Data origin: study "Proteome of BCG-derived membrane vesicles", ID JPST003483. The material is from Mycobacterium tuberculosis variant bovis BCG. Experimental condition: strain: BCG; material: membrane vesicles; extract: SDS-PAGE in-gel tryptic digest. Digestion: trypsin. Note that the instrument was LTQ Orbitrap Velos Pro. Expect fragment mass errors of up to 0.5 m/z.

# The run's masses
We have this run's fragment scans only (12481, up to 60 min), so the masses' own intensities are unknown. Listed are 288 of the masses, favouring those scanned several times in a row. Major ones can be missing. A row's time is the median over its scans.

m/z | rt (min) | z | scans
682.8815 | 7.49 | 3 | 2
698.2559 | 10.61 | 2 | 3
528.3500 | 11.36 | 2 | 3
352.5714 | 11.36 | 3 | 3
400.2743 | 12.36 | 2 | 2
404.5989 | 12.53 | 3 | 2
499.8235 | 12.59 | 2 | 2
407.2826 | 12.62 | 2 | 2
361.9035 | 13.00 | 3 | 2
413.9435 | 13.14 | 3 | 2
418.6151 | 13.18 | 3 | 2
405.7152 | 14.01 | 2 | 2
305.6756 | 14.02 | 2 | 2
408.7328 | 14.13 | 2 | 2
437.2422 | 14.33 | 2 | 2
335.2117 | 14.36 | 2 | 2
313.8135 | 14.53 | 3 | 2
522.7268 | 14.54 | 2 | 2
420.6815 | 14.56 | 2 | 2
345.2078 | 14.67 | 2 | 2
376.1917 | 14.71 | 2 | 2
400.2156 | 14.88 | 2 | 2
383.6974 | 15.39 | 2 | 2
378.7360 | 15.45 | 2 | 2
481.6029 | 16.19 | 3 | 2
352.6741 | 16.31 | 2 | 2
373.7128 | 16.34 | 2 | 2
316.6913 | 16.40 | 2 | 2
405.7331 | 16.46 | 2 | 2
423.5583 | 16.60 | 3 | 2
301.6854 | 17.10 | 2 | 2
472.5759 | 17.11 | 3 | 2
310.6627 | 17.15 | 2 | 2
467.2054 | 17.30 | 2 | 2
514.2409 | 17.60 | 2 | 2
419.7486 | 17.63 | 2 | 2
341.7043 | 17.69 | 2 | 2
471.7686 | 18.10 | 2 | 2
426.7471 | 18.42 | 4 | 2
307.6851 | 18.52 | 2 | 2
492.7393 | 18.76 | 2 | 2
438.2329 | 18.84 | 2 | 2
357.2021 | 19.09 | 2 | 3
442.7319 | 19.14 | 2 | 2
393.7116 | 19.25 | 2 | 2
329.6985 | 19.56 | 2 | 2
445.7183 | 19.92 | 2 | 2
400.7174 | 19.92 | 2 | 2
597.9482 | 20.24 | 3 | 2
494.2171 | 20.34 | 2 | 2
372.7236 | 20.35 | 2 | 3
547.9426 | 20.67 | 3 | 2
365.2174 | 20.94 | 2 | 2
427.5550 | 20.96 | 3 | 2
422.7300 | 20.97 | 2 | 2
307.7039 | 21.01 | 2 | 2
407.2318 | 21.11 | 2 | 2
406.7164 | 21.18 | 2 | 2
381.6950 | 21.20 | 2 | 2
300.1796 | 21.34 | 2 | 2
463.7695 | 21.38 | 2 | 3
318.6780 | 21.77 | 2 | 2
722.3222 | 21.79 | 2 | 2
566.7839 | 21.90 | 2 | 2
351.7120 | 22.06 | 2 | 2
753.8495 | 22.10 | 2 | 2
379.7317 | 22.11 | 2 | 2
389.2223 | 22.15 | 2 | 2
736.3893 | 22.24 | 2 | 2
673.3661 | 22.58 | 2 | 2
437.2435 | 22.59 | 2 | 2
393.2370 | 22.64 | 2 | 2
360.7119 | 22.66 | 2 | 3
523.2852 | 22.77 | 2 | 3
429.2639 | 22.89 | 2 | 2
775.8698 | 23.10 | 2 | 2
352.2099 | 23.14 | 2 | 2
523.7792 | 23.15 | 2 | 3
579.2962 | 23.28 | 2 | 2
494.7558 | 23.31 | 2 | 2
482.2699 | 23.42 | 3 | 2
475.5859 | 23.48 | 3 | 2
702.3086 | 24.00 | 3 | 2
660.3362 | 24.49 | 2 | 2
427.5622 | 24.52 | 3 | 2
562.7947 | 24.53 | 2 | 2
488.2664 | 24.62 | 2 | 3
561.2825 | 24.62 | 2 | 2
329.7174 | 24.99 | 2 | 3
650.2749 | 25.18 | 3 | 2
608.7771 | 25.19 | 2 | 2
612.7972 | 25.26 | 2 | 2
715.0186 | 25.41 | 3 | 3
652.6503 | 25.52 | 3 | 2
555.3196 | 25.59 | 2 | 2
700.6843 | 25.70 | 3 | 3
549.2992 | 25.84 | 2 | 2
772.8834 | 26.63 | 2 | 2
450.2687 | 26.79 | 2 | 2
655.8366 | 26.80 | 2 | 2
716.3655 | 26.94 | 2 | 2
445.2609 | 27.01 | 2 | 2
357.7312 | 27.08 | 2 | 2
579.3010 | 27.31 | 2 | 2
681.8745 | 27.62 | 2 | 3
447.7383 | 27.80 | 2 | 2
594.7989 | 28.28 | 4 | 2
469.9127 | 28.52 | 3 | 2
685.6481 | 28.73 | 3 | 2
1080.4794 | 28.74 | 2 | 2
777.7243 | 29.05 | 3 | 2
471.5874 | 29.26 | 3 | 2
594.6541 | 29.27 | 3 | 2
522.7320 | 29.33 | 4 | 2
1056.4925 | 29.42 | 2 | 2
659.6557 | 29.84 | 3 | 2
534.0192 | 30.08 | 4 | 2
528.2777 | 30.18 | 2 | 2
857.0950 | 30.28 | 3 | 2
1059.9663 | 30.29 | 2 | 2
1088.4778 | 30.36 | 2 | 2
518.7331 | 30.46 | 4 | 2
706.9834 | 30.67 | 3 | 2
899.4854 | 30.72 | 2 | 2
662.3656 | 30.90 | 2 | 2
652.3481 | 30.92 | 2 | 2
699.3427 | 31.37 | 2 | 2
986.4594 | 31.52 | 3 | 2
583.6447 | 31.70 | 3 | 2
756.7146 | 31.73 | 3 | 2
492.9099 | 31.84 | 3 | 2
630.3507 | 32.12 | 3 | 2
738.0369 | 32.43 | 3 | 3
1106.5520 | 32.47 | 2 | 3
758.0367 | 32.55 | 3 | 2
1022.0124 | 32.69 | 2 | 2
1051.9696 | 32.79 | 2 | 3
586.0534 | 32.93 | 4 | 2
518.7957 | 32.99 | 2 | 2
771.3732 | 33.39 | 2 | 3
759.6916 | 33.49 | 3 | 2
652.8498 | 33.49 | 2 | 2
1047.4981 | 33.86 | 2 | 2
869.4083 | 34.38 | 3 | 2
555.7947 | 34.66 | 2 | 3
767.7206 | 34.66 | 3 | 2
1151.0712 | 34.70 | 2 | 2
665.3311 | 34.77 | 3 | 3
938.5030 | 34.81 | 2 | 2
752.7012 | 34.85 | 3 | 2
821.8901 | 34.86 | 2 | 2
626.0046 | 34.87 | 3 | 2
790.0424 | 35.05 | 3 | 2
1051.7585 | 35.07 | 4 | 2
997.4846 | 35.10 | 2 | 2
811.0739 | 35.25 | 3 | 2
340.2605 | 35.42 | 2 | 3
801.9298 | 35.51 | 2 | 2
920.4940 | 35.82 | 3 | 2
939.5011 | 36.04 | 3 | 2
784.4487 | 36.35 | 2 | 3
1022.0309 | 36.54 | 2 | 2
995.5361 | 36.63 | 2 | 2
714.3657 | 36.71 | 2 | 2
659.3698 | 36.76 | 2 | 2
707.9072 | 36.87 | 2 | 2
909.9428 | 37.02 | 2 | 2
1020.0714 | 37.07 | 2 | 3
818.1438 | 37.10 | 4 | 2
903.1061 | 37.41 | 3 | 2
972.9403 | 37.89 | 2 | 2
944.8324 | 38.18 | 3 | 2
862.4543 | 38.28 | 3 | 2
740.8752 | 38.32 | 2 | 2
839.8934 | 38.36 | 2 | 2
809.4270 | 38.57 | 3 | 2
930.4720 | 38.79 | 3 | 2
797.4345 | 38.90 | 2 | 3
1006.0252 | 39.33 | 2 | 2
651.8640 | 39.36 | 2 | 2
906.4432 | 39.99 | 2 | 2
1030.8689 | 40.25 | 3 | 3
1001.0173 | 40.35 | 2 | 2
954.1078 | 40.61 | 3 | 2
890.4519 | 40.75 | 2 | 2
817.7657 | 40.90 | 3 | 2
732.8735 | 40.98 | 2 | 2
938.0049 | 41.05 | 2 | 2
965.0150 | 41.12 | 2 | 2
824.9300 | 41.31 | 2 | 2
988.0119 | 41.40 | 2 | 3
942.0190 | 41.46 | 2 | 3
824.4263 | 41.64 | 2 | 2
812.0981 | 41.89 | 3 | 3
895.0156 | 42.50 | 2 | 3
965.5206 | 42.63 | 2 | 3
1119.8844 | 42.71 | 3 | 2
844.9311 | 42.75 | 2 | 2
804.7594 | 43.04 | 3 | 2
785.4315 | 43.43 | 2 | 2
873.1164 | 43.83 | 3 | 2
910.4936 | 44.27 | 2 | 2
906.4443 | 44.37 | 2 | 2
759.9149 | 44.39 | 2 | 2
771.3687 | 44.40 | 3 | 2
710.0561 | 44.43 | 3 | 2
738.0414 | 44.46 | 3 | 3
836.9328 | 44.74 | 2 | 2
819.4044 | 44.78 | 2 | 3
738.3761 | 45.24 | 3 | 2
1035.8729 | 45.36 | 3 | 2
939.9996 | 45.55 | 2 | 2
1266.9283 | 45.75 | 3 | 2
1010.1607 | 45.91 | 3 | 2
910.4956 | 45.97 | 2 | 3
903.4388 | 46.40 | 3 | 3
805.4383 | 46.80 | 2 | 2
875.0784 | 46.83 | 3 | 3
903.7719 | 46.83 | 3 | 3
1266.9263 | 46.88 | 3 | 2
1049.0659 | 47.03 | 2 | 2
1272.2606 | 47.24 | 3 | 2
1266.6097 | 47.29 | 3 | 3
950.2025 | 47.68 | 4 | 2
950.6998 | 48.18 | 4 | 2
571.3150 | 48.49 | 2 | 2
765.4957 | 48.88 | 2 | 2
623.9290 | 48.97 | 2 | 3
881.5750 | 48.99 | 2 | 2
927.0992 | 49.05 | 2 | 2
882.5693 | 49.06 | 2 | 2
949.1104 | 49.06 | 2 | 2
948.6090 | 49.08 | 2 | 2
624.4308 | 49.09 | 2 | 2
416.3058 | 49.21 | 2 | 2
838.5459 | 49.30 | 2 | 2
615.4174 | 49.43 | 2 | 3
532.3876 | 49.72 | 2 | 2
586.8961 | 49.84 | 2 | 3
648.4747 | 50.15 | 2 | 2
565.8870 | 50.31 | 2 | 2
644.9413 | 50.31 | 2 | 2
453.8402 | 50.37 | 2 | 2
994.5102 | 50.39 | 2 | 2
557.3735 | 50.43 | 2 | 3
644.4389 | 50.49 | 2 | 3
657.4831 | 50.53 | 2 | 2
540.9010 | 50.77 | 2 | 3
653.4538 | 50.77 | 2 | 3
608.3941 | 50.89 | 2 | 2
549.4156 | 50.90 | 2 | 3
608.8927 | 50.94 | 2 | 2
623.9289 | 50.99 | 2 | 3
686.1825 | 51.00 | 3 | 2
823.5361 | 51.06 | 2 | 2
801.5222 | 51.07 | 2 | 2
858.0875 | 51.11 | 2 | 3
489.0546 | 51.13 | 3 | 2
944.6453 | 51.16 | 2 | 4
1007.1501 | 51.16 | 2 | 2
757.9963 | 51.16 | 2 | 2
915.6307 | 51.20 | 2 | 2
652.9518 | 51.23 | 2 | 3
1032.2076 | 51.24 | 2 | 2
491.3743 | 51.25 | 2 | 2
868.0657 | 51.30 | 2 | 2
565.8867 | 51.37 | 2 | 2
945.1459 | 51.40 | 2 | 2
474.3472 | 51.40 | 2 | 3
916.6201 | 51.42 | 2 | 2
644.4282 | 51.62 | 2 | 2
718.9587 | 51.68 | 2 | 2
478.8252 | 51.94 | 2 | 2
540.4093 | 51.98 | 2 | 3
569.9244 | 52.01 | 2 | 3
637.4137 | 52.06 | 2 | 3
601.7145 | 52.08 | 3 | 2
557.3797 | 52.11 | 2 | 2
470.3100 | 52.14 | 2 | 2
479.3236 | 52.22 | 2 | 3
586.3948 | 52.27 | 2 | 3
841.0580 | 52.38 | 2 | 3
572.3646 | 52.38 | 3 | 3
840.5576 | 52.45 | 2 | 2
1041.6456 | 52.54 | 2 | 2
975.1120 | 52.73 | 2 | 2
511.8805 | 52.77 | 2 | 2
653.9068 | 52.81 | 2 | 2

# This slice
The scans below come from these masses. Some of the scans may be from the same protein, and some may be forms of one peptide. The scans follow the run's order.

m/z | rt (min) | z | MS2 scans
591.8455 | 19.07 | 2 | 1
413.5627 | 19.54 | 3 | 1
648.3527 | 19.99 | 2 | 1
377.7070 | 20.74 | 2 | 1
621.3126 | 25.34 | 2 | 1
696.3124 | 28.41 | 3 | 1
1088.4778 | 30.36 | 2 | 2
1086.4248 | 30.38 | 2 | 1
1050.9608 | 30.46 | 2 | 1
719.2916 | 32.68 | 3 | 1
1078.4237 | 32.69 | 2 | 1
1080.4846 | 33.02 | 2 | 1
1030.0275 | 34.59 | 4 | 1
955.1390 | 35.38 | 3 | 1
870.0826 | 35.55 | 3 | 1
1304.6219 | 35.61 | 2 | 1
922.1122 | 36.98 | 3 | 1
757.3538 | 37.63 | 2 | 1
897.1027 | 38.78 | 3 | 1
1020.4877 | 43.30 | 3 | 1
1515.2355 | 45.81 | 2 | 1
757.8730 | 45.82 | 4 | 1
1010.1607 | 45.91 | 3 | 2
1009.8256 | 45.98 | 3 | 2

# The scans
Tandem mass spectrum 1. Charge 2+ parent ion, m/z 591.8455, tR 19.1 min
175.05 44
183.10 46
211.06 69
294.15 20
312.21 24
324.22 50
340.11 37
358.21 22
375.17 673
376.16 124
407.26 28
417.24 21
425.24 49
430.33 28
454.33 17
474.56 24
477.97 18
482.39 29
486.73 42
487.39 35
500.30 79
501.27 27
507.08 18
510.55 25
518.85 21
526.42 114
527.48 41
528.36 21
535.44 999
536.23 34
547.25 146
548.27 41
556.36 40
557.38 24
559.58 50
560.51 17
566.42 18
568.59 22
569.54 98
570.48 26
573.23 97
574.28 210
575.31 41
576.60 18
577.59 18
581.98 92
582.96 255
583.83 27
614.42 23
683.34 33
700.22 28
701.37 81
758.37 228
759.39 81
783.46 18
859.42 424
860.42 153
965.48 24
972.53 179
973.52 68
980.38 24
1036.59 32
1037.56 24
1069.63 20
Top candidate: IPITGSNPK[Carbamidomethyl]AK
Confidence: favoured, 75%
Also possible: other [outside chance, 25%]
Marked peaks:
- 183.10: a2
- 211.06: b2
- 324.22: b3
- 407.26: b4-18
- 425.24: b4
- 430.33: y8^2+
- 486.73: y9^2+
- 500.30: y4
- 501.27: y4 iso1
- 526.42: y10-18^2+
- 535.44: y10^2+
- 582.96: precursor-18^2+
- 614.42: y5
- 701.37: y6
- 758.37: y7
- 759.39: y7 iso1
- 859.42: y8
- 860.42: y8 iso1
- 965.48: b9
- 972.53: y9
- 973.52: y9 iso1
- 1036.59: b10
- 1037.56: b10 iso1

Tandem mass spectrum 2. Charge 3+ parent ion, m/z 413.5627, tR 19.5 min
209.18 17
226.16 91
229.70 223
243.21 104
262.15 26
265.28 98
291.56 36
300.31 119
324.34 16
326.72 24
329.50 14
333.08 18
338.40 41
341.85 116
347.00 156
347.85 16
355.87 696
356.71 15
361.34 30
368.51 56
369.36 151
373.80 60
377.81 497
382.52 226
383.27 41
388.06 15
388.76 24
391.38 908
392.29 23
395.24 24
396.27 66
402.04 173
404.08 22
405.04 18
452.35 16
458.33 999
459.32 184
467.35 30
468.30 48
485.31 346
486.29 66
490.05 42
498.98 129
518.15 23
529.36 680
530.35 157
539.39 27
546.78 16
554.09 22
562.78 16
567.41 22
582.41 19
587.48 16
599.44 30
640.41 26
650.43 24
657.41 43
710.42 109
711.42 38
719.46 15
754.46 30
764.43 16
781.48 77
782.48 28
Top candidate: NKIEPQAPVDK
Confidence: secure, 99%
Also possible: none found
Marked peaks:
- 226.16: b2-17
- 229.70: y4^2+
- 243.21: b2
- 262.15: y2
- 265.28: y5^2+
- 347.00: b6-18^2+
- 355.87: b6^2+
- 361.34: y3
- 377.81: y7^2+
- 382.52: b7-18^2+
- 391.38: b7^2+
- 458.33: y4
- 459.32: y4 iso1
- 467.35: b4-18
- 468.30: b4-17
- 485.31: b4
- 486.29: b4 iso1
- 498.98: y9^2+
- 529.36: y5
- 530.35: y5 iso1
- 582.41: b5
- 640.41: y6-17
- 657.41: y6
- 710.42: b6
- 711.42: b6 iso1
- 754.46: y7
- 781.48: b7
- 782.48: b7 iso1

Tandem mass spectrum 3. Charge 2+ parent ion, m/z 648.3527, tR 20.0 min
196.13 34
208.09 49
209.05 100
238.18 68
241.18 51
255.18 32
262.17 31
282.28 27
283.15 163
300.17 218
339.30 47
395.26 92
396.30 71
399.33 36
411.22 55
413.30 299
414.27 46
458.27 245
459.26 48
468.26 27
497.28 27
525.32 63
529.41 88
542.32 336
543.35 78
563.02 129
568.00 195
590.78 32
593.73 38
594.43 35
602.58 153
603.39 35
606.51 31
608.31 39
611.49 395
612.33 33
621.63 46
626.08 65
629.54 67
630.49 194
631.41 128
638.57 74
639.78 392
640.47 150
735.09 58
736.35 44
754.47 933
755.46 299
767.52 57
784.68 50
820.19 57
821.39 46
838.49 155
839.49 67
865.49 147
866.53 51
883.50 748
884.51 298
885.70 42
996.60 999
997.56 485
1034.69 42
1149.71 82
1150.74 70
Relative to scan 2, the neutral mass is about 57.02 Da heavier. Shared peaks include scan 2's y2, y4, y5 and y7. Shifted by that mass: that scan's b2 to 300.17, b4 to 542.32, b6 to 767.52, b7 to 838.49.
Top candidate: [Carbamidomethyl]-NKIEPQAPVDK
Confidence: favoured, 80%
Also possible: NK[Carbamidomethyl]IEPQAPVDK [outside chance, 5%]; other [outside chance, 15%]
The fragments leave the site open.
Marked peaks (best match):
- 262.17: y2
- 282.28: b2-18
- 283.15: b2-17
- 300.17: b2
- 395.26: b3-18
- 413.30: b3
- 414.27: b3 iso1
- 458.27: y4
- 459.26: y4 iso1
- 525.32: b4-17
- 529.41: y5
- 542.32: b4
- 543.35: b4 iso1
- 563.02: y10^2+
- 639.78: precursor-18^2+
- 736.35: y7-18
- 754.47: y7
- 755.46: y7 iso1
- 767.52: b6
- 838.49: b7
- 839.49: b7 iso1
- 865.49: y8-18
- 883.50: y8
- 884.51: y8 iso1
- 996.60: y9
- 997.56: y9 iso1
- 1034.69: b9
- 1149.71: b10
- 1150.74: b10 iso1

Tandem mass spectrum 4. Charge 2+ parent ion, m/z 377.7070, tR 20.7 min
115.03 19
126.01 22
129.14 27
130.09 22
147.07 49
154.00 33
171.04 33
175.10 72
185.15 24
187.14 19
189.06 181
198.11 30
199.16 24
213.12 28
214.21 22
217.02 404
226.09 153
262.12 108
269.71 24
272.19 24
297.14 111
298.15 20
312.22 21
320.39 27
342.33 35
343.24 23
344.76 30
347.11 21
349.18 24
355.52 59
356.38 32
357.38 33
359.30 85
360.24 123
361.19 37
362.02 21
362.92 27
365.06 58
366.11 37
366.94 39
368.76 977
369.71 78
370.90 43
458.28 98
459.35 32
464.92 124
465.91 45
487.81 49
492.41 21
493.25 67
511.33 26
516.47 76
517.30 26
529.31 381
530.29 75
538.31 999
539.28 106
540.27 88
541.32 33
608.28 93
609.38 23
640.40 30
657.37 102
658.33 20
Relative to scan 2, this peptide measures about 484.27 Da lighter. Recurring here: that scan's y2, y3, y4, y5 and y6. Shifted by that mass: scan 2's b6 to 226.09 (b2 here), b7 to 297.14 (b3 here).
Top candidate: PQAPVDK
Confidence: secure, 99%
Also possible: none found
Marked peaks:
- 147.07: y1
- 198.11: a2
- 226.09: b2
- 262.12: y2
- 297.14: b3
- 361.19: y3
- 368.76: precursor-18^2+
- 458.28: y4
- 459.35: y4 iso1
- 493.25: b5
- 511.33: y5-18
- 529.31: y5
- 530.29: y5 iso1
- 608.28: b6
- 609.38: b6 iso1
- 657.37: y6
- 658.33: y6 iso1

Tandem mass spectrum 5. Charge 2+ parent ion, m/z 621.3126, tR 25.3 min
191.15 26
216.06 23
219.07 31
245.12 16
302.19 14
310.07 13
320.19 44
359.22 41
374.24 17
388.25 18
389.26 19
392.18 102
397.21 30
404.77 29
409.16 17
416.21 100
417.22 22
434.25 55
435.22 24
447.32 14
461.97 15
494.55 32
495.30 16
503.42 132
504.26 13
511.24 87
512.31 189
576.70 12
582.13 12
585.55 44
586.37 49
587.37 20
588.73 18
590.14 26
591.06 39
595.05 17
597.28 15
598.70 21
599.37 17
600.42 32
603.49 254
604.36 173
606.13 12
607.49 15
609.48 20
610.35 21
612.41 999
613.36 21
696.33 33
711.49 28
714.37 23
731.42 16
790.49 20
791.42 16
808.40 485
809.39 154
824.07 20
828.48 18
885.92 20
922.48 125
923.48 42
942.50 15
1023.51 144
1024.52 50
Top candidate: AFTNPTVNSYK
Confidence: secure, 99%
Also possible: none found
Marked peaks:
- 191.15: a2
- 219.07: b2
- 320.19: b3
- 397.21: y3
- 404.77: y7^2+
- 416.21: b4-18
- 434.25: b4
- 503.42: y9-18^2+
- 511.24: y4
- 512.31: y9^2+
- 610.35: y5
- 612.41: precursor-18^2+
- 711.49: y6
- 714.37: b7-17
- 790.49: y7-18
- 808.40: y7
- 809.39: y7 iso1
- 922.48: y8
- 923.48: y8 iso1
- 1023.51: y9
- 1024.52: y9 iso1

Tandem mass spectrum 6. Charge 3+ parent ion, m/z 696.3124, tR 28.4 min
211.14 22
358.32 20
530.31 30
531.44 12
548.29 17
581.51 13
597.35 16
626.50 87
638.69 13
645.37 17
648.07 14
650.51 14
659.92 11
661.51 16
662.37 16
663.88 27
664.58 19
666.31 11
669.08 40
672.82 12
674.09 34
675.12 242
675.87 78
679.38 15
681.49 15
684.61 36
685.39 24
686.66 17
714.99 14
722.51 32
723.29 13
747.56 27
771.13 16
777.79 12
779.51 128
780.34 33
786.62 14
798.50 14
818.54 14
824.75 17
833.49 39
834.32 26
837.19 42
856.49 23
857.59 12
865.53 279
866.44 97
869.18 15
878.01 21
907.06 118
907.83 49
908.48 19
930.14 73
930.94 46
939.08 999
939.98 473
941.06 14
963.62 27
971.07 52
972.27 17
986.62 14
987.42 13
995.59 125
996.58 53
Top candidate: PLFGDNGSGM[Oxidation]HC[Carbamidomethyl]HQSLWK
Confidence: secure, 99%
Also possible: none found
Marked peaks:
- 211.14: b2
- 358.32: b3
- 530.31: b5
- 531.44: b5 iso1
- 626.50: y16^3+
- 722.51: y12^2+
- 779.51: y13^2+
- 837.19: y14^2+
- 856.49: y15-18^2+
- 865.53: y15^2+
- 878.01: b16^2+
- 939.08: y16^2+
- 971.07: b17^2+
- 995.59: y17^2+

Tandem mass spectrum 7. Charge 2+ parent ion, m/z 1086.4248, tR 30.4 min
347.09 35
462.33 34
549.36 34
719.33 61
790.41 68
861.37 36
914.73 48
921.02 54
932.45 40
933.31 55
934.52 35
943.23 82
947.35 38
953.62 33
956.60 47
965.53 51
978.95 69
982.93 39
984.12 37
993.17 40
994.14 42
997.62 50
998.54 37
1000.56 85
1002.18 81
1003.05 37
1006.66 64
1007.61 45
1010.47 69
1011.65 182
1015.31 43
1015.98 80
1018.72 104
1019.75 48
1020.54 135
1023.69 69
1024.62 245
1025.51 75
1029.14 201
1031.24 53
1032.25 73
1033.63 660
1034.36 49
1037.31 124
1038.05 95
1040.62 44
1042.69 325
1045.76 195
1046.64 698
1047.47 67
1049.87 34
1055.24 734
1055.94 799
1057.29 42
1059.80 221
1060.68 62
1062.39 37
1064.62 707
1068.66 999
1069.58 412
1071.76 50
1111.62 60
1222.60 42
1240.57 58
Top candidate: DGAPLM[Oxidation]YDETGYAGLSDTAR plus an iron(III) ion in place of three protons (+52.911 Da), site not determined
Confidence: uncertain, 40%
Also possible: other [uncertain, 60%]
Marked peaks:
- 347.09: y3
- 462.33: y4
- 549.36: y5
- 719.33: y7
- 790.41: y8
- 932.45: b8
- 953.62: y9
- 1000.56: y18^2+
- 1010.47: y10
- 1029.14: y19^2+
- 1111.62: y11
- 1222.60: y12-18
- 1240.57: y12

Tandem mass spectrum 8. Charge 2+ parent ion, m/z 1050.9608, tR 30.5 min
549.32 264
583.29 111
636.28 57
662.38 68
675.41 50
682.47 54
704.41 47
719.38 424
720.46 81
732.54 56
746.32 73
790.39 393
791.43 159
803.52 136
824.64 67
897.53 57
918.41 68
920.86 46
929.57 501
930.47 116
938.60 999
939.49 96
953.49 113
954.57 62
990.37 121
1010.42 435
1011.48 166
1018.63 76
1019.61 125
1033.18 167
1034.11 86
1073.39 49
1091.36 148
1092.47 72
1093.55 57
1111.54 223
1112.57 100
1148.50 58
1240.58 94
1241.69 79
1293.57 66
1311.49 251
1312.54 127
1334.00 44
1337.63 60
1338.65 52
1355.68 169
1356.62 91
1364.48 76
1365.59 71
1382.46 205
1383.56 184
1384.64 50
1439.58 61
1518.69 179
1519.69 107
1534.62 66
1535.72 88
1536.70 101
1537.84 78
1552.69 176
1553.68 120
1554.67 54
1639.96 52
Top candidate: D[Dehydrated]GAPLM[Oxidation]YDETGYAGLSDTAR
Confidence: favoured, 80%
Also possible: other [outside chance, 20%]
Marked peaks:
- 549.32: y5
- 583.29: b6
- 662.38: y6
- 719.38: y7
- 720.46: y7 iso1
- 746.32: b7
- 790.39: y8
- 791.43: y8 iso1
- 929.57: y17-18^2+
- 938.60: y17^2+
- 953.49: y9
- 954.57: y9 iso1
- 990.37: b9
- 1010.42: y10
- 1011.48: y10 iso1
- 1073.39: b10-18
- 1091.36: b10
- 1092.47: b10 iso1
- 1111.54: y11
- 1112.57: y11 iso1
- 1148.50: b11
- 1240.58: y12
- 1241.69: y12 iso1
- 1293.57: b12-18
- 1311.49: b12
- 1312.54: b12 iso1
- 1337.63: y13-18
- 1355.68: y13
- 1356.62: y13 iso1
- 1364.48: b13-18
- 1365.59: b13-18 iso1
- 1382.46: b13
- 1383.56: b13 iso1
- 1439.58: b14
- 1518.69: y14
- 1519.69: y14 iso1
- 1534.62: b15-18
- 1552.69: b15
- 1553.68: b15 iso1

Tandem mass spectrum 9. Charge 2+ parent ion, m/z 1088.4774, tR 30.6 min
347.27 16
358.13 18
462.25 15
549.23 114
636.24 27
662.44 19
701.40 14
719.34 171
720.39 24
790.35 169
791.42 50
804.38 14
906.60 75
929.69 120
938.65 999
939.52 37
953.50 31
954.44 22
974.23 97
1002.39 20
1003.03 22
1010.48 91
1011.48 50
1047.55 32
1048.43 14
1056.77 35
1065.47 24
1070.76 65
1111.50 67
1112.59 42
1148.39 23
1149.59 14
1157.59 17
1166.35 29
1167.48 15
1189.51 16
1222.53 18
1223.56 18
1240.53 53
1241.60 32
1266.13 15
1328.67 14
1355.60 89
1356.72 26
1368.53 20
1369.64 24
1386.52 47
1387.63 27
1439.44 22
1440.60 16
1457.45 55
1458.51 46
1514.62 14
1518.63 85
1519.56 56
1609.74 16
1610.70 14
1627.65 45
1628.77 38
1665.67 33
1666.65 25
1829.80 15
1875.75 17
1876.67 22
Top candidate: [Carbamidomethyl]-DGAPLM[Oxidation]YDETGYAGLSDTAR
Confidence: uncertain, 60%
Also possible: D[Carbamidomethyl]GAPLM[Oxidation]YDETGYAGLSDTAR [outside chance, 20%]; other [outside chance, 20%]
The fragments leave the site open.
Marked peaks (best match):
- 347.27: y3
- 462.25: y4
- 549.23: y5
- 719.34: y7
- 720.39: y7 iso1
- 790.35: y8
- 791.42: y8 iso1
- 929.69: y17-18^2+
- 938.65: y17^2+
- 953.50: y9
- 954.44: y9 iso1
- 974.23: y18^2+
- 1002.39: y19^2+
- 1010.48: y10
- 1011.48: y10 iso1
- 1065.47: b9
- 1111.50: y11
- 1112.59: y11 iso1
- 1148.39: b10-18
- 1149.59: b10-18 iso1
- 1166.35: b10
- 1167.48: b10 iso1
- 1222.53: y12-18
- 1240.53: y12
- 1241.60: y12 iso1
- 1355.60: y13
- 1356.72: y13 iso1
- 1368.53: b12-18
- 1386.52: b12
- 1387.63: b12 iso1
- 1439.44: b13-18
- 1440.60: b13-18 iso1
- 1457.45: b13
- 1458.51: b13 iso1
- 1514.62: b14
- 1518.63: y14
- 1519.56: y14 iso1
- 1627.65: b15
- 1628.77: b15 iso1
- 1665.67: y15
- 1666.65: y15 iso1
- 1829.80: b17

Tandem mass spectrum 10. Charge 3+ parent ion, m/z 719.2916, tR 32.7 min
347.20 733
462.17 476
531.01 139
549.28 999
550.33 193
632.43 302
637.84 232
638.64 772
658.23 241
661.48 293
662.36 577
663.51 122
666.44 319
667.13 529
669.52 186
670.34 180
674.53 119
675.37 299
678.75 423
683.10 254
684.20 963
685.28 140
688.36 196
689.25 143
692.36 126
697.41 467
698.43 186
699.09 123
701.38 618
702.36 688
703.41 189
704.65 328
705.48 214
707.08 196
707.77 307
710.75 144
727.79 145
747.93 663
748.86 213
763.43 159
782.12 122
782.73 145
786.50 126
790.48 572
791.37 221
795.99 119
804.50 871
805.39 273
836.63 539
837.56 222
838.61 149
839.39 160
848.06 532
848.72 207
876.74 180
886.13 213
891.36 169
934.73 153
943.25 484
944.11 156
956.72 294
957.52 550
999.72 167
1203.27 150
Top candidate: DGAPLMYDETGYAGLSDTAR with an iron(III) ion in place of three protons (+52.911 Da) (unlocalised)
Confidence: uncertain, 40%
Also possible: other [uncertain, 60%]
Marked peaks:
- 347.20: y3
- 462.17: y4
- 549.28: y5
- 550.33: y5 iso1
- 662.36: y6
- 663.51: y6 iso1
- 684.20: b12^2+
- 704.65: y13^2+
- 747.93: b14^2+
- 786.50: y14^2+
- 790.48: y8
- 791.37: y8 iso1
- 804.50: b15^2+
- 848.06: b16^2+

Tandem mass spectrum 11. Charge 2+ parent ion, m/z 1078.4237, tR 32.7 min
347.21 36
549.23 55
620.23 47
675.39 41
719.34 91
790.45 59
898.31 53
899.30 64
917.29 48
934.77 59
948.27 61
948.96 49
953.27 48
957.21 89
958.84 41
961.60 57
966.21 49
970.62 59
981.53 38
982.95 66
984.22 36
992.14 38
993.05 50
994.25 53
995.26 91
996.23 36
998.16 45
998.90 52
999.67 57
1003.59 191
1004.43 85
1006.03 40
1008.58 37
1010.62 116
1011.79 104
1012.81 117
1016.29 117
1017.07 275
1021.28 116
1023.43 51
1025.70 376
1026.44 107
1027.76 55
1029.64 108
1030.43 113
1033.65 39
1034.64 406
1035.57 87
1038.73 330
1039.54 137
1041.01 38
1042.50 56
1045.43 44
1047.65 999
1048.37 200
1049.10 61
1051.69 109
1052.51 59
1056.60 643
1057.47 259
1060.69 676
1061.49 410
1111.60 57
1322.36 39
Top candidate: DGAPLMYDETGYAGLSDTAR with an iron(III) ion in place of three protons (+52.911 Da); the site is not settled
Confidence: uncertain, 40%
Also possible: other [uncertain, 60%]
Marked peaks:
- 347.21: y3
- 549.23: y5
- 719.34: y7
- 790.45: y8
- 898.31: b8-18
- 953.27: y9
- 957.21: y17^2+
- 1010.62: y10
- 1021.28: y19^2+
- 1045.43: b9
- 1111.60: y11

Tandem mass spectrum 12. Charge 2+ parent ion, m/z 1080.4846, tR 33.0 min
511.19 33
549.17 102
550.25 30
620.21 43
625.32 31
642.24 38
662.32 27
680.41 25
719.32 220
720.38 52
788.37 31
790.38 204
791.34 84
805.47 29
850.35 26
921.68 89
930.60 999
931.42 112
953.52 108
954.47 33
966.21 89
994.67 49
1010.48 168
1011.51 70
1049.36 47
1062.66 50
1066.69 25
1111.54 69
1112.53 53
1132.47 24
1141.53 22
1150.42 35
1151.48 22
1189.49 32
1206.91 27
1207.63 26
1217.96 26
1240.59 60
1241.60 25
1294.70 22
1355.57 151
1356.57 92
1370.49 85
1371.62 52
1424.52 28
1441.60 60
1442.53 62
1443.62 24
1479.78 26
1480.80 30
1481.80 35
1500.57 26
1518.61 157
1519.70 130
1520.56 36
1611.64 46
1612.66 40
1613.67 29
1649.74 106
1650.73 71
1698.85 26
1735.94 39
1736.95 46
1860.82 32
Top candidate: [Carbamidomethyl]-DGAPLMYDETGYAGLSDTAR
Confidence: favoured, 65%
Also possible: D[Carbamidomethyl]GAPLMYDETGYAGLSDTAR [outside chance, 20%]; other [outside chance, 15%]
The fragments leave the site open.
Marked peaks (best match):
- 511.19: b5
- 549.17: y5
- 550.25: y5 iso1
- 642.24: b6
- 662.32: y6
- 719.32: y7
- 720.38: y7 iso1
- 790.38: y8
- 791.34: y8 iso1
- 805.47: b7
- 921.68: y17-18^2+
- 930.60: y17^2+
- 953.52: y9
- 954.47: y9 iso1
- 966.21: y18^2+
- 994.67: y19^2+
- 1010.48: y10
- 1011.51: y10 iso1
- 1049.36: b9
- 1111.54: y11
- 1112.53: y11 iso1
- 1132.47: b10-18
- 1150.42: b10
- 1151.48: b10 iso1
- 1189.49: b11-18
- 1207.63: b11
- 1240.59: y12
- 1241.60: y12 iso1
- 1355.57: y13
- 1356.57: y13 iso1
- 1370.49: b12
- 1371.62: b12 iso1
- 1441.60: b13
- 1442.53: b13 iso1
- 1500.57: y14-18
- 1518.61: y14
- 1519.70: y14 iso1
- 1611.64: b15
- 1612.66: b15 iso1
- 1649.74: y15
- 1650.73: y15 iso1
- 1698.85: b16

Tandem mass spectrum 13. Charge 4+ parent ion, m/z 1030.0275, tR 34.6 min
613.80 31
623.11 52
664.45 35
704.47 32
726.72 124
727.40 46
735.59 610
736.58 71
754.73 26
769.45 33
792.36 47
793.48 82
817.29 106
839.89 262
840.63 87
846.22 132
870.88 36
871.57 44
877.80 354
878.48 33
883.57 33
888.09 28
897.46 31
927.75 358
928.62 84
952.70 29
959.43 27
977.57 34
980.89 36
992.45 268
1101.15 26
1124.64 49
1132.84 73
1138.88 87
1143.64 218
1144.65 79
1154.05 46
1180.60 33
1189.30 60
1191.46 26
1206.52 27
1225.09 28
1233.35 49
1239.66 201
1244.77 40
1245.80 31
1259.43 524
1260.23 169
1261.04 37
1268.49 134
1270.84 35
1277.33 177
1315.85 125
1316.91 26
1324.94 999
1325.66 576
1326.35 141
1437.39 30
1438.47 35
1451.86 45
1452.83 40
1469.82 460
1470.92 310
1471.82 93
Top candidate: NKIEPQAPVDKDLYELPPEEAASIPQTPTQLSDVIDR
Confidence: probable, 90%
Also possible: none found
Marked peaks:
- 704.47: y6
- 726.72: b19^3+
- 735.59: y13^2+
- 793.48: b21^3+
- 817.29: y7
- 846.22: b23^3+
- 878.48: b8
- 927.75: b16^2+
- 977.57: b9
- 992.45: b27^3+
- 1138.88: b31^3+
- 1143.64: y10
- 1144.65: y10 iso1
- 1259.43: b23-18^2+
- 1268.49: b23^2+
- 1315.85: b24-18^2+
- 1324.94: b24^2+
- 1326.35: y24-18^2+
- 1437.39: b26^2+
- 1451.86: y13-18
- 1469.82: y13
- 1470.92: y13 iso1

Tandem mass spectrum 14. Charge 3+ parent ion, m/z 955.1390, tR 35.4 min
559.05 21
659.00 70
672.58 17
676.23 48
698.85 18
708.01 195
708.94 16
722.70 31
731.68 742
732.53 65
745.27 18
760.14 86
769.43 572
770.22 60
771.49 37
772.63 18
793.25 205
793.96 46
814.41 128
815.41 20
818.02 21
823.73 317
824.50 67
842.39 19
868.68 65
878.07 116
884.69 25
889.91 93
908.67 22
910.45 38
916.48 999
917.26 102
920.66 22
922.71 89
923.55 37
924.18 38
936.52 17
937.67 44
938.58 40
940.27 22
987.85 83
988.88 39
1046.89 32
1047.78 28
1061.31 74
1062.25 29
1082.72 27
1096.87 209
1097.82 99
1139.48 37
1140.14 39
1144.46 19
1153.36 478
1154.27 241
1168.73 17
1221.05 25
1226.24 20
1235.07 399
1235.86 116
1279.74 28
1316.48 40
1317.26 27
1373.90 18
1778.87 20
Top candidate: RENEIEPVNIRPHPYEFALYYDV
Confidence: probable, 95%
Also possible: none found
Marked peaks:
- 559.05: y4
- 708.01: b17^3+
- 731.68: b18^3+
- 769.43: b19^3+
- 771.49: b6
- 772.63: b6 iso1
- 793.25: b13^2+
- 823.73: b20^3+
- 878.07: b21^3+
- 916.48: b22^3+
- 922.71: b15^2+
- 987.85: b16^2+
- 1046.89: y17^2+
- 1061.31: b17^2+
- 1096.87: b18^2+
- 1153.36: b19^2+
- 1235.07: b20^2+
- 1279.74: y10
- 1316.48: b21^2+

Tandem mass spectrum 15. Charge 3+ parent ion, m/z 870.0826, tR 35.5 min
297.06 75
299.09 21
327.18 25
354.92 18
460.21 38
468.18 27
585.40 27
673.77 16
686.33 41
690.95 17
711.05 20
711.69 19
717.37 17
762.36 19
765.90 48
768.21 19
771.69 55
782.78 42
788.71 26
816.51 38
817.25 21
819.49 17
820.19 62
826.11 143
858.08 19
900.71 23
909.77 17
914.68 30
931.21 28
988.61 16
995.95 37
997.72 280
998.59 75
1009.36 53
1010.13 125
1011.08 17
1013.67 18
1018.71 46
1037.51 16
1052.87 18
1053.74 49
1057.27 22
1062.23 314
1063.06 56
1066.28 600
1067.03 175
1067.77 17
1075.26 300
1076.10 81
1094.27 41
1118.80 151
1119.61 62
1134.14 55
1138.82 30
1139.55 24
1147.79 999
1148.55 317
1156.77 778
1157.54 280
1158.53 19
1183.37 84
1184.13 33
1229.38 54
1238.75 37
Top candidate: ENEIEPVNIRPHPYEFALYYD
Confidence: probable, 85%
Also possible: other [outside chance, 15%]
Marked peaks:
- 297.06: y2
- 460.21: y3
- 468.18: b4-18
- 826.11: b20^3+
- 997.72: y16^2+
- 1018.71: b17^2+
- 1062.23: y17^2+
- 1066.28: b18-18^2+
- 1075.26: b18^2+
- 1118.80: y18^2+
- 1147.79: b19-18^2+
- 1156.77: b19^2+
- 1183.37: y19^2+

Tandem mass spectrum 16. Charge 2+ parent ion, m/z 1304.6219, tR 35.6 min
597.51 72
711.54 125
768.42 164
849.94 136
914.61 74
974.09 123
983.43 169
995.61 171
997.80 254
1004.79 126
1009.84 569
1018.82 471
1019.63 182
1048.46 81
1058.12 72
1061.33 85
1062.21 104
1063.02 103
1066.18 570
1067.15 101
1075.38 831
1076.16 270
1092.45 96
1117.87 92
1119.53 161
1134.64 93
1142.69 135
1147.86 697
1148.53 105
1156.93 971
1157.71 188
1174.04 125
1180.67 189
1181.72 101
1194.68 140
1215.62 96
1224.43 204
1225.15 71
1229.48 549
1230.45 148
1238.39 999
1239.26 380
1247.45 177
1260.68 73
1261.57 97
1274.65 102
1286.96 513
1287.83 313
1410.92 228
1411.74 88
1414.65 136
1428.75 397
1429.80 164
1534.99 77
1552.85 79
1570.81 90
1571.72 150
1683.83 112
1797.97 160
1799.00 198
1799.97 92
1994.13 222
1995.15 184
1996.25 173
The same neutral mass as scan 15, at another charge and at about the same time. Recurring here: scan 15's b17^2+, b18^2+, b19^2+, y16^2+ and y17^2+.
Top candidate: ENEIEPVNIRPHPYEFALYYD
Confidence: secure, 99%
Also possible: none found
Marked peaks:
- 597.51: b5-18
- 997.80: y16^2+
- 1018.82: b17^2+
- 1062.21: y17^2+
- 1075.38: b18^2+
- 1156.93: b19^2+
- 1180.67: y9
- 1181.72: y9 iso1
- 1194.68: b10
- 1238.39: b20^2+
- 1274.65: b11-17
- 1410.92: b12-18
- 1411.74: b12-18 iso1
- 1414.65: y11
- 1428.75: b12
- 1429.80: b12 iso1
- 1552.85: y12-18
- 1570.81: y12
- 1683.83: y13
- 1797.97: y14
- 1799.00: y14 iso1
- 1994.13: y16
- 1995.15: y16 iso1

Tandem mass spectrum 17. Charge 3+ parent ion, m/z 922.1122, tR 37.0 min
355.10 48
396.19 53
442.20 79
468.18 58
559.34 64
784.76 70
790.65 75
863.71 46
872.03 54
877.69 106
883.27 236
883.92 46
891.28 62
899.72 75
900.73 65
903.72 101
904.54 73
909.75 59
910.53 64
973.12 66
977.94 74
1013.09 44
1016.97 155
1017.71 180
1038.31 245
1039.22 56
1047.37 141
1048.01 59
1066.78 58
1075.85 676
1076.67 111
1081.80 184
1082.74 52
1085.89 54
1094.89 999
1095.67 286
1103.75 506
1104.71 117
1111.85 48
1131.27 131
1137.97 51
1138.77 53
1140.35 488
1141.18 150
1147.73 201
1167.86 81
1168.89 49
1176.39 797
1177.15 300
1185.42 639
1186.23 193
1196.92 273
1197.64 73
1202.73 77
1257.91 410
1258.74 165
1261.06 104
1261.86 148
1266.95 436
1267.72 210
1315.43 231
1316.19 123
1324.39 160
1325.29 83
Compared with scan 14, the neutral mass is about 99.08 Da lighter. Shared peaks include scan 14's y4. Moved by the same mass, divided by the ion's charge: that scan's b18^2+ to 1047.37 (b17^2+ here), b19^2+ to 1103.75 (b18^2+ here), b20^2+ to 1185.42 (b19^2+ here), b21^2+ to 1266.95 (b20^2+ here), b22^3+ to 883.27 (b21^3+ here).
Top candidate: ENEIEPVNIRPH[Carbamidomethyl]PYEFALYYDV
Confidence: uncertain, 55%
Also possible: ENEIEPVNIRPHPYE[Carbamidomethyl]FALYYDV [outside chance, 15%]; other [outside chance, 30%]
The fragments leave the site open.
Marked peaks (best match):
- 355.10: b3-18
- 396.19: y3
- 468.18: b4-18
- 559.34: y4
- 883.27: b21^3+
- 1038.31: b9 or b17-18^2+
- 1047.37: b17^2+
- 1075.85: y17^2+
- 1103.75: b18^2+
- 1131.27: y18-18^2+
- 1140.35: y18^2+
- 1185.42: b19^2+
- 1196.92: y19^2+
- 1261.06: y20^2+
- 1266.95: b20^2+
- 1324.39: b21^2+

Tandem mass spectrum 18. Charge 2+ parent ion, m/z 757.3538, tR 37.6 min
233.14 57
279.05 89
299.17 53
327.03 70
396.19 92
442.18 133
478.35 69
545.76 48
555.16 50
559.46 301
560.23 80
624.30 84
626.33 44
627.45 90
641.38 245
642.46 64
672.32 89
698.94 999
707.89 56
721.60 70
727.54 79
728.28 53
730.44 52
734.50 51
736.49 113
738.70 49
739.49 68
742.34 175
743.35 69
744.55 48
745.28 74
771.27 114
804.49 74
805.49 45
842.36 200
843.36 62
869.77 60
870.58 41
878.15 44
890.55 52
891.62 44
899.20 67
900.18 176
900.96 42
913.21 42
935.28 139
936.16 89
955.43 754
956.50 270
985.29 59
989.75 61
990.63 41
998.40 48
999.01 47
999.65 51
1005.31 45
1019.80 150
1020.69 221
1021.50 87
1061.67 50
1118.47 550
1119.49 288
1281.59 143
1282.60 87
Top candidate: PHPYEFALYYDV
Confidence: secure, 99%
Also possible: none found
Marked peaks:
- 233.14: y2
- 396.19: y3
- 559.46: y4 or b9^2+
- 624.30: b5
- 641.38: b10^2+
- 672.32: y5
- 698.94: b11^2+
- 771.27: b6
- 842.36: b7
- 843.36: b7 iso1
- 890.55: y7
- 955.43: b8
- 956.50: b8 iso1
- 1118.47: b9
- 1119.49: b9 iso1
- 1281.59: b10
- 1282.60: b10 iso1

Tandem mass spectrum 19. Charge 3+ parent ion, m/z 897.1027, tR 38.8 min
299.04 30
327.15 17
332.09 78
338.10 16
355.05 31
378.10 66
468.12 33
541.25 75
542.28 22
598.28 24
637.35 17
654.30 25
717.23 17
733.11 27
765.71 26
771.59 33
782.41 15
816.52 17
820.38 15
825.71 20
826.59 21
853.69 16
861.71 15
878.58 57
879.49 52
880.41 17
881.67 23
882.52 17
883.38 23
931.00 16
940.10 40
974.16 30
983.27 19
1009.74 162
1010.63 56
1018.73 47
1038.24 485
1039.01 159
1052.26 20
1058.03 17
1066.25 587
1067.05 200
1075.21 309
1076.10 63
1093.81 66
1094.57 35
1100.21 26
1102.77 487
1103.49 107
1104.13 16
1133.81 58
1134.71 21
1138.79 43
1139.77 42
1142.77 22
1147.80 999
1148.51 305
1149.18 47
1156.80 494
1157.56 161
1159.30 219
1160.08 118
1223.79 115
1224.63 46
Compared with scan 16, this peptide measures about 81.06 Da heavier. Recurring here: that scan's b17^2+, b18^2+ and b19^2+. Shifted by that mass, divided by the ion's charge: that scan's y16^2+ to 1038.24 (y17^2+ here), y17^2+ to 1102.77 (y18^2+ here).
Top candidate: ENEIEPVNIRPHPYEFALYYD[Dehydrated]V
Confidence: uncertain, 60%
Also possible: ENEIEPVNIRPHPYE[Dehydrated]FALYYDV [outside chance, 10%]; other [outside chance, 30%]
The fragments leave the site open.
Marked peaks (best match):
- 355.05: b3-18
- 378.10: y3
- 468.12: b4-18
- 541.25: y4
- 542.28: y4 iso1
- 654.30: y5
- 826.59: y13^2+
- 940.10: y15^2+
- 1009.74: b17-18^2+
- 1018.73: b17^2+
- 1038.24: y17^2+
- 1066.25: b18-18^2+
- 1075.21: b18^2+
- 1102.77: y18^2+
- 1147.80: b19-18^2+
- 1156.80: b19^2+
- 1159.30: y19^2+
- 1223.79: y20^2+

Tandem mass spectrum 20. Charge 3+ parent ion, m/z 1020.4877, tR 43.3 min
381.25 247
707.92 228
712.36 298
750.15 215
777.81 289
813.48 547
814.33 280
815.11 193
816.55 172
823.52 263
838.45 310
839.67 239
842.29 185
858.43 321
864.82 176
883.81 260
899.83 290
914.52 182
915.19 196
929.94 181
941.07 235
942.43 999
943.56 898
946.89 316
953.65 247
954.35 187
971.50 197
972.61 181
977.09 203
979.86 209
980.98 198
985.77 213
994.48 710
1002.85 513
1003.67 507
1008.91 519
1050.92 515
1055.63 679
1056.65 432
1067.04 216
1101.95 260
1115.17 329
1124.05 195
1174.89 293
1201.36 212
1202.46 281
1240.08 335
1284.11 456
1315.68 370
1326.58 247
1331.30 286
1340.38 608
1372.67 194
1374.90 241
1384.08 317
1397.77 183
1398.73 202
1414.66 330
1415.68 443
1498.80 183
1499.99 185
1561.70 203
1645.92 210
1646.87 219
Top candidate: LEADHEYLTEGGVFTNDLIETW[Dioxidation]ISFK
Confidence: probable, 85%
Also possible: other [outside chance, 15%]
Marked peaks:
- 381.25: y3
- 707.92: b13^2+
- 712.36: y5
- 750.15: y12^2+
- 813.48: y6
- 814.33: y6 iso1
- 823.52: y13^2+
- 858.43: b7
- 929.94: y16^2+
- 942.43: y7
- 946.89: b17^2+
- 971.50: b8
- 985.77: y17-18^2+
- 994.48: y17^2+
- 1002.85: b18^2+
- 1055.63: y8
- 1056.65: y8 iso1
- 1101.95: y19^2+
- 1115.17: b20-18^2+
- 1124.05: b20^2+
- 1174.89: b21^2+
- 1315.68: b12
- 1331.30: b23-18^2+
- 1340.38: b23^2+
- 1374.90: b24-18^2+
- 1384.08: b24^2+
- 1397.77: y11
- 1414.66: b13
- 1498.80: y12
- 1499.99: y12 iso1
- 1561.70: b14
- 1645.92: y13
- 1646.87: y13 iso1

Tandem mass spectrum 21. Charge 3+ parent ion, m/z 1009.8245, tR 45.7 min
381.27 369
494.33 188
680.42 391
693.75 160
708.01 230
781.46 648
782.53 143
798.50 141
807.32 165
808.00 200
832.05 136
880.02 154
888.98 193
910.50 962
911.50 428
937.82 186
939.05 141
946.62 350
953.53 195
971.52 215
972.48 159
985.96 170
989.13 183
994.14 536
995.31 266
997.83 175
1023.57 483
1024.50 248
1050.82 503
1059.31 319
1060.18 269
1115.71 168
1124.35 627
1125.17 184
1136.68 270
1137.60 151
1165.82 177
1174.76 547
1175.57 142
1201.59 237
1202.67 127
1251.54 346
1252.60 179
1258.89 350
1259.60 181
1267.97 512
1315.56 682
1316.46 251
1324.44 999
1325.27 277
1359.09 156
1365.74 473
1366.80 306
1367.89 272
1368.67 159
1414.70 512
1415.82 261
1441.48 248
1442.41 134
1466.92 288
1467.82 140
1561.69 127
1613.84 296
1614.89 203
Relative to scan 20, this peptide measures about 31.99 Da lighter. The peaks in common include scan 20's b12, b13, b13^2+, b14, b17^2+, b20^2+, b21^2+ and y3. Moved by the same mass, divided by the ion's charge: that scan's b23^2+ to 1324.44, y5 to 680.42, y6 to 781.46, y7 to 910.50, y8 to 1023.57.
Top candidate: LEADHEYLTEGGVFTNDLIETWISFK
Confidence: secure, 99%
Also possible: none found
Marked peaks:
- 381.27: y3
- 494.33: y4
- 680.42: y5
- 708.01: b13^2+
- 781.46: y6
- 782.53: y6 iso1
- 798.50: y13-18^2+
- 807.32: y13^2+
- 832.05: b15^2+
- 880.02: b16-18^2+
- 888.98: b16^2+
- 910.50: y7
- 911.50: y7 iso1
- 946.62: b17^2+
- 953.53: b8-18
- 971.52: b8
- 972.48: b8 iso1
- 994.14: b18-18^2+
- 1023.57: y8
- 1024.50: y8 iso1
- 1059.31: b19^2+
- 1124.35: b20^2+
- 1136.68: y9
- 1137.60: y9 iso1
- 1165.82: b21-18^2+
- 1174.76: b21^2+
- 1201.59: b10
- 1202.67: b10 iso1
- 1251.54: y10
- 1252.60: y10 iso1
- 1267.97: b22^2+
- 1315.56: b12
- 1316.46: b12 iso1
- 1324.44: b23^2+
- 1365.74: y11
- 1366.80: y11 iso1
- 1414.70: b13
- 1415.82: b13 iso1
- 1441.48: b25^2+
- 1466.92: y12
- 1467.82: y12 iso1
- 1561.69: b14
- 1613.84: y13
- 1614.89: y13 iso1

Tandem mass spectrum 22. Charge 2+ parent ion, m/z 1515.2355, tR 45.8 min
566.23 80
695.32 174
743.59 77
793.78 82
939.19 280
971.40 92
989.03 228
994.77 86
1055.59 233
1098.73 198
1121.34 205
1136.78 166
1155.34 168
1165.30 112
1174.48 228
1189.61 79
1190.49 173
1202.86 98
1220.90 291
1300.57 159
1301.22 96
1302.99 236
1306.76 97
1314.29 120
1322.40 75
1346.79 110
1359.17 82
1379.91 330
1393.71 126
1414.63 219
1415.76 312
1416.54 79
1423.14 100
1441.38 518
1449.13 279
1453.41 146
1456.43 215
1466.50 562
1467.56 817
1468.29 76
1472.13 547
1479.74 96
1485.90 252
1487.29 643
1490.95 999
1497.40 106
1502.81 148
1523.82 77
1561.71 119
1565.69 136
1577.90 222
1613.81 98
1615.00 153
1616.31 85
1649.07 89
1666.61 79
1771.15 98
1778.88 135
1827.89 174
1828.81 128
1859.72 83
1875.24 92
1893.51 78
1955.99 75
Top candidate: LEADHEYLTEGGVFTN[Deamidated]DLIETWISFK selected as M+1
Confidence: probable, 85%
Also possible: LEADHEYLTEGGVFTNDLIETWISFK selected as M+2 [outside chance, 5%]
Deamidation and a 13C precursor both add about 1 Da.
Marked peaks (best match):
- 566.23: b5
- 695.32: b6
- 971.40: b8
- 1136.78: y9
- 1300.57: y22^2+
- 1393.71: y24^2+
- 1414.63: b13
- 1467.56: y12
- 1561.71: b14
- 1615.00: y13
- 1827.89: y16
- 1828.81: y16 iso1

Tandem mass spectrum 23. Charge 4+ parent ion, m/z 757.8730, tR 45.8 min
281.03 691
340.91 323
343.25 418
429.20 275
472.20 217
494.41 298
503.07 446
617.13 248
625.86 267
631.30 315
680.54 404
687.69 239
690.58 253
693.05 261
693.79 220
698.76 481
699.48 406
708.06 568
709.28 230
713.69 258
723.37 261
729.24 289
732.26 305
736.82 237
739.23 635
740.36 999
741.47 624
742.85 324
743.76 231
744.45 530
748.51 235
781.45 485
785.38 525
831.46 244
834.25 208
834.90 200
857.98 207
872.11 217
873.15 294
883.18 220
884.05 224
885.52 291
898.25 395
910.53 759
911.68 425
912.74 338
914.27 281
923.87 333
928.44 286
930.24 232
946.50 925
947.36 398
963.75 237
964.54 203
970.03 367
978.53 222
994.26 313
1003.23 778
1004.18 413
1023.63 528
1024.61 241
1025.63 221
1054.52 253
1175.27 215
Top candidate: LEADHEYLTEGGVFTNDLIETWISFK selected as M+1
Confidence: secure, 98%
Also possible: none found
Marked peaks:
- 340.91: y5^2+
- 429.20: b4
- 494.41: y4
- 680.54: y5
- 708.06: b13^2+
- 781.45: y6
- 885.52: y15^2+
- 910.53: y7
- 911.68: y7 iso1
- 914.27: y16^2+
- 946.50: b17^2+
- 978.53: y17^2+
- 1003.23: b18^2+
- 1023.63: y8
- 1024.61: y8 iso1
- 1054.52: b9-18

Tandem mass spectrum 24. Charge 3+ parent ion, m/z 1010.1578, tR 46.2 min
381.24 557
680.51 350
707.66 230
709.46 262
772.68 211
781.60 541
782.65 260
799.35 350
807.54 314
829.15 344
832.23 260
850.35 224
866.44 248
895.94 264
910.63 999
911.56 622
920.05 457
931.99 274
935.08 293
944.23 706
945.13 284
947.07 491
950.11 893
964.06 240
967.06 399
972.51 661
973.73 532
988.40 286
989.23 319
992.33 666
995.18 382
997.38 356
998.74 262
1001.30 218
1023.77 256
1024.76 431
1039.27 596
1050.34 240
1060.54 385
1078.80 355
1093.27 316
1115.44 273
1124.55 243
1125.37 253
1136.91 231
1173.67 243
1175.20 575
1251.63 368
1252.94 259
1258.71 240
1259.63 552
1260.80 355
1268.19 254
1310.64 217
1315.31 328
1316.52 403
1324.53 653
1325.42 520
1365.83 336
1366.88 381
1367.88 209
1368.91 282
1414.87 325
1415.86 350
Top candidate: LEADHEYLTEGGVFTN[Deamidated]DLIETWISFK
Confidence: outside chance, 30%
Also possible: other [favoured, 70%]
Marked peaks:
- 381.24: y3
- 680.51: y5
- 772.68: b14-18^2+
- 781.60: y6
- 782.65: y6 iso1
- 832.23: b15^2+
- 910.63: y7
- 911.56: y7 iso1
- 947.07: b17^2+
- 1023.77: y8
- 1124.55: b20^2+
- 1136.91: y9
- 1173.67: a10
- 1175.20: b21^2+
- 1251.63: y10
- 1258.71: b11
- 1268.19: b22^2+
- 1366.88: y11
- 1367.88: y11 iso1
- 1414.87: b13
- 1415.86: b13 iso1

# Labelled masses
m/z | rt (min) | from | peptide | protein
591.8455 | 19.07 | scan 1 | IPITGSNPK[Carbamidomethyl]AK (uncertain) | glnA1, if the peptide is right
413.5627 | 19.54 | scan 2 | NKIEPQAPVDK | glnA1
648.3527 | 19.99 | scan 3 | [Carbamidomethyl]-NKIEPQAPVDK (site uncertain) | glnA1
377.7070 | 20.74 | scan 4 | PQAPVDK | glnA1
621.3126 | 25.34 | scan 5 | AFTNPTVNSYK | glnA1
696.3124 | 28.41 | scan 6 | PLFGDNGSGM[Oxidation]HC[Carbamidomethyl]HQSLWK | glnA1
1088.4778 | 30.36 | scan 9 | [Carbamidomethyl]-DGAPLM[Oxidation]YDETGYAGLSDTAR (site uncertain) | glnA1
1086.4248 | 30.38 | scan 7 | DGAPLM[Oxidation]YDETGYAGLSDTAR + an iron(III) ion in place of three protons (+52.911 Da) (site open) (only a guess) | glnA1, if the peptide is right
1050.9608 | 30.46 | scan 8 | D[Dehydrated]GAPLM[Oxidation]YDETGYAGLSDTAR (uncertain) | glnA1, if the peptide is right
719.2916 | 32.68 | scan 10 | DGAPLMYDETGYAGLSDTAR with an iron(III) ion in place of three protons (+52.911 Da) (unlocalised) (only a guess) | glnA1, if the peptide is right
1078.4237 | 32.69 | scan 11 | DGAPLMYDETGYAGLSDTAR with an iron(III) ion in place of three protons (+52.911 Da); the site is not settled (only a guess) | glnA1, if the peptide is right
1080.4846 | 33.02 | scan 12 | [Carbamidomethyl]-DGAPLMYDETGYAGLSDTAR (uncertain) | glnA1, if the peptide is right
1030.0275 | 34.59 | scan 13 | NKIEPQAPVDKDLYELPPEEAASIPQTPTQLSDVIDR | glnA1
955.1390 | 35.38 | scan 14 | RENEIEPVNIRPHPYEFALYYDV | glnA1
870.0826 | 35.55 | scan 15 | ENEIEPVNIRPHPYEFALYYD | glnA1
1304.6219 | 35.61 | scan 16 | ENEIEPVNIRPHPYEFALYYD | glnA1
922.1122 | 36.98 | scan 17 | ENEIEPVNIRPH[Carbamidomethyl]PYEFALYYDV (uncertain) | glnA1, if the peptide is right
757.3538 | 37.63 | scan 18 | PHPYEFALYYDV | glnA1
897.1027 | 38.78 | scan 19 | ENEIEPVNIRPHPYEFALYYD[Dehydrated]V (uncertain) | glnA1, if the peptide is right
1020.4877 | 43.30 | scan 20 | LEADHEYLTEGGVFTNDLIETW[Dioxidation]ISFK | glnA1
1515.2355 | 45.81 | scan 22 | LEADHEYLTEGGVFTN[Deamidated]DLIETWISFK selected as M+1 | glnA1
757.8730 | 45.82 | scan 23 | LEADHEYLTEGGVFTNDLIETWISFK selected as M+1 | glnA1
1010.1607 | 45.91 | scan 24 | LEADHEYLTEGGVFTN[Deamidated]DLIETWISFK (only a guess) | glnA1, if the peptide is right
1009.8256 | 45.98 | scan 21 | LEADHEYLTEGGVFTNDLIETWISFK | glnA1

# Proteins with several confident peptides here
- Scans 2, 3, 4, 5, 6, 9, 13, 14, 15, 16, 18, 20, 21, 22 and 23: 10 peptides of Glutamine synthetase (glnA1, P9WN39). These scans cover residues 266-303, 318-328 and 393-478 of its 478 residues. Scans 1, 7, 8, 10, 11, 12, 17, 19 and 24 may belong here too.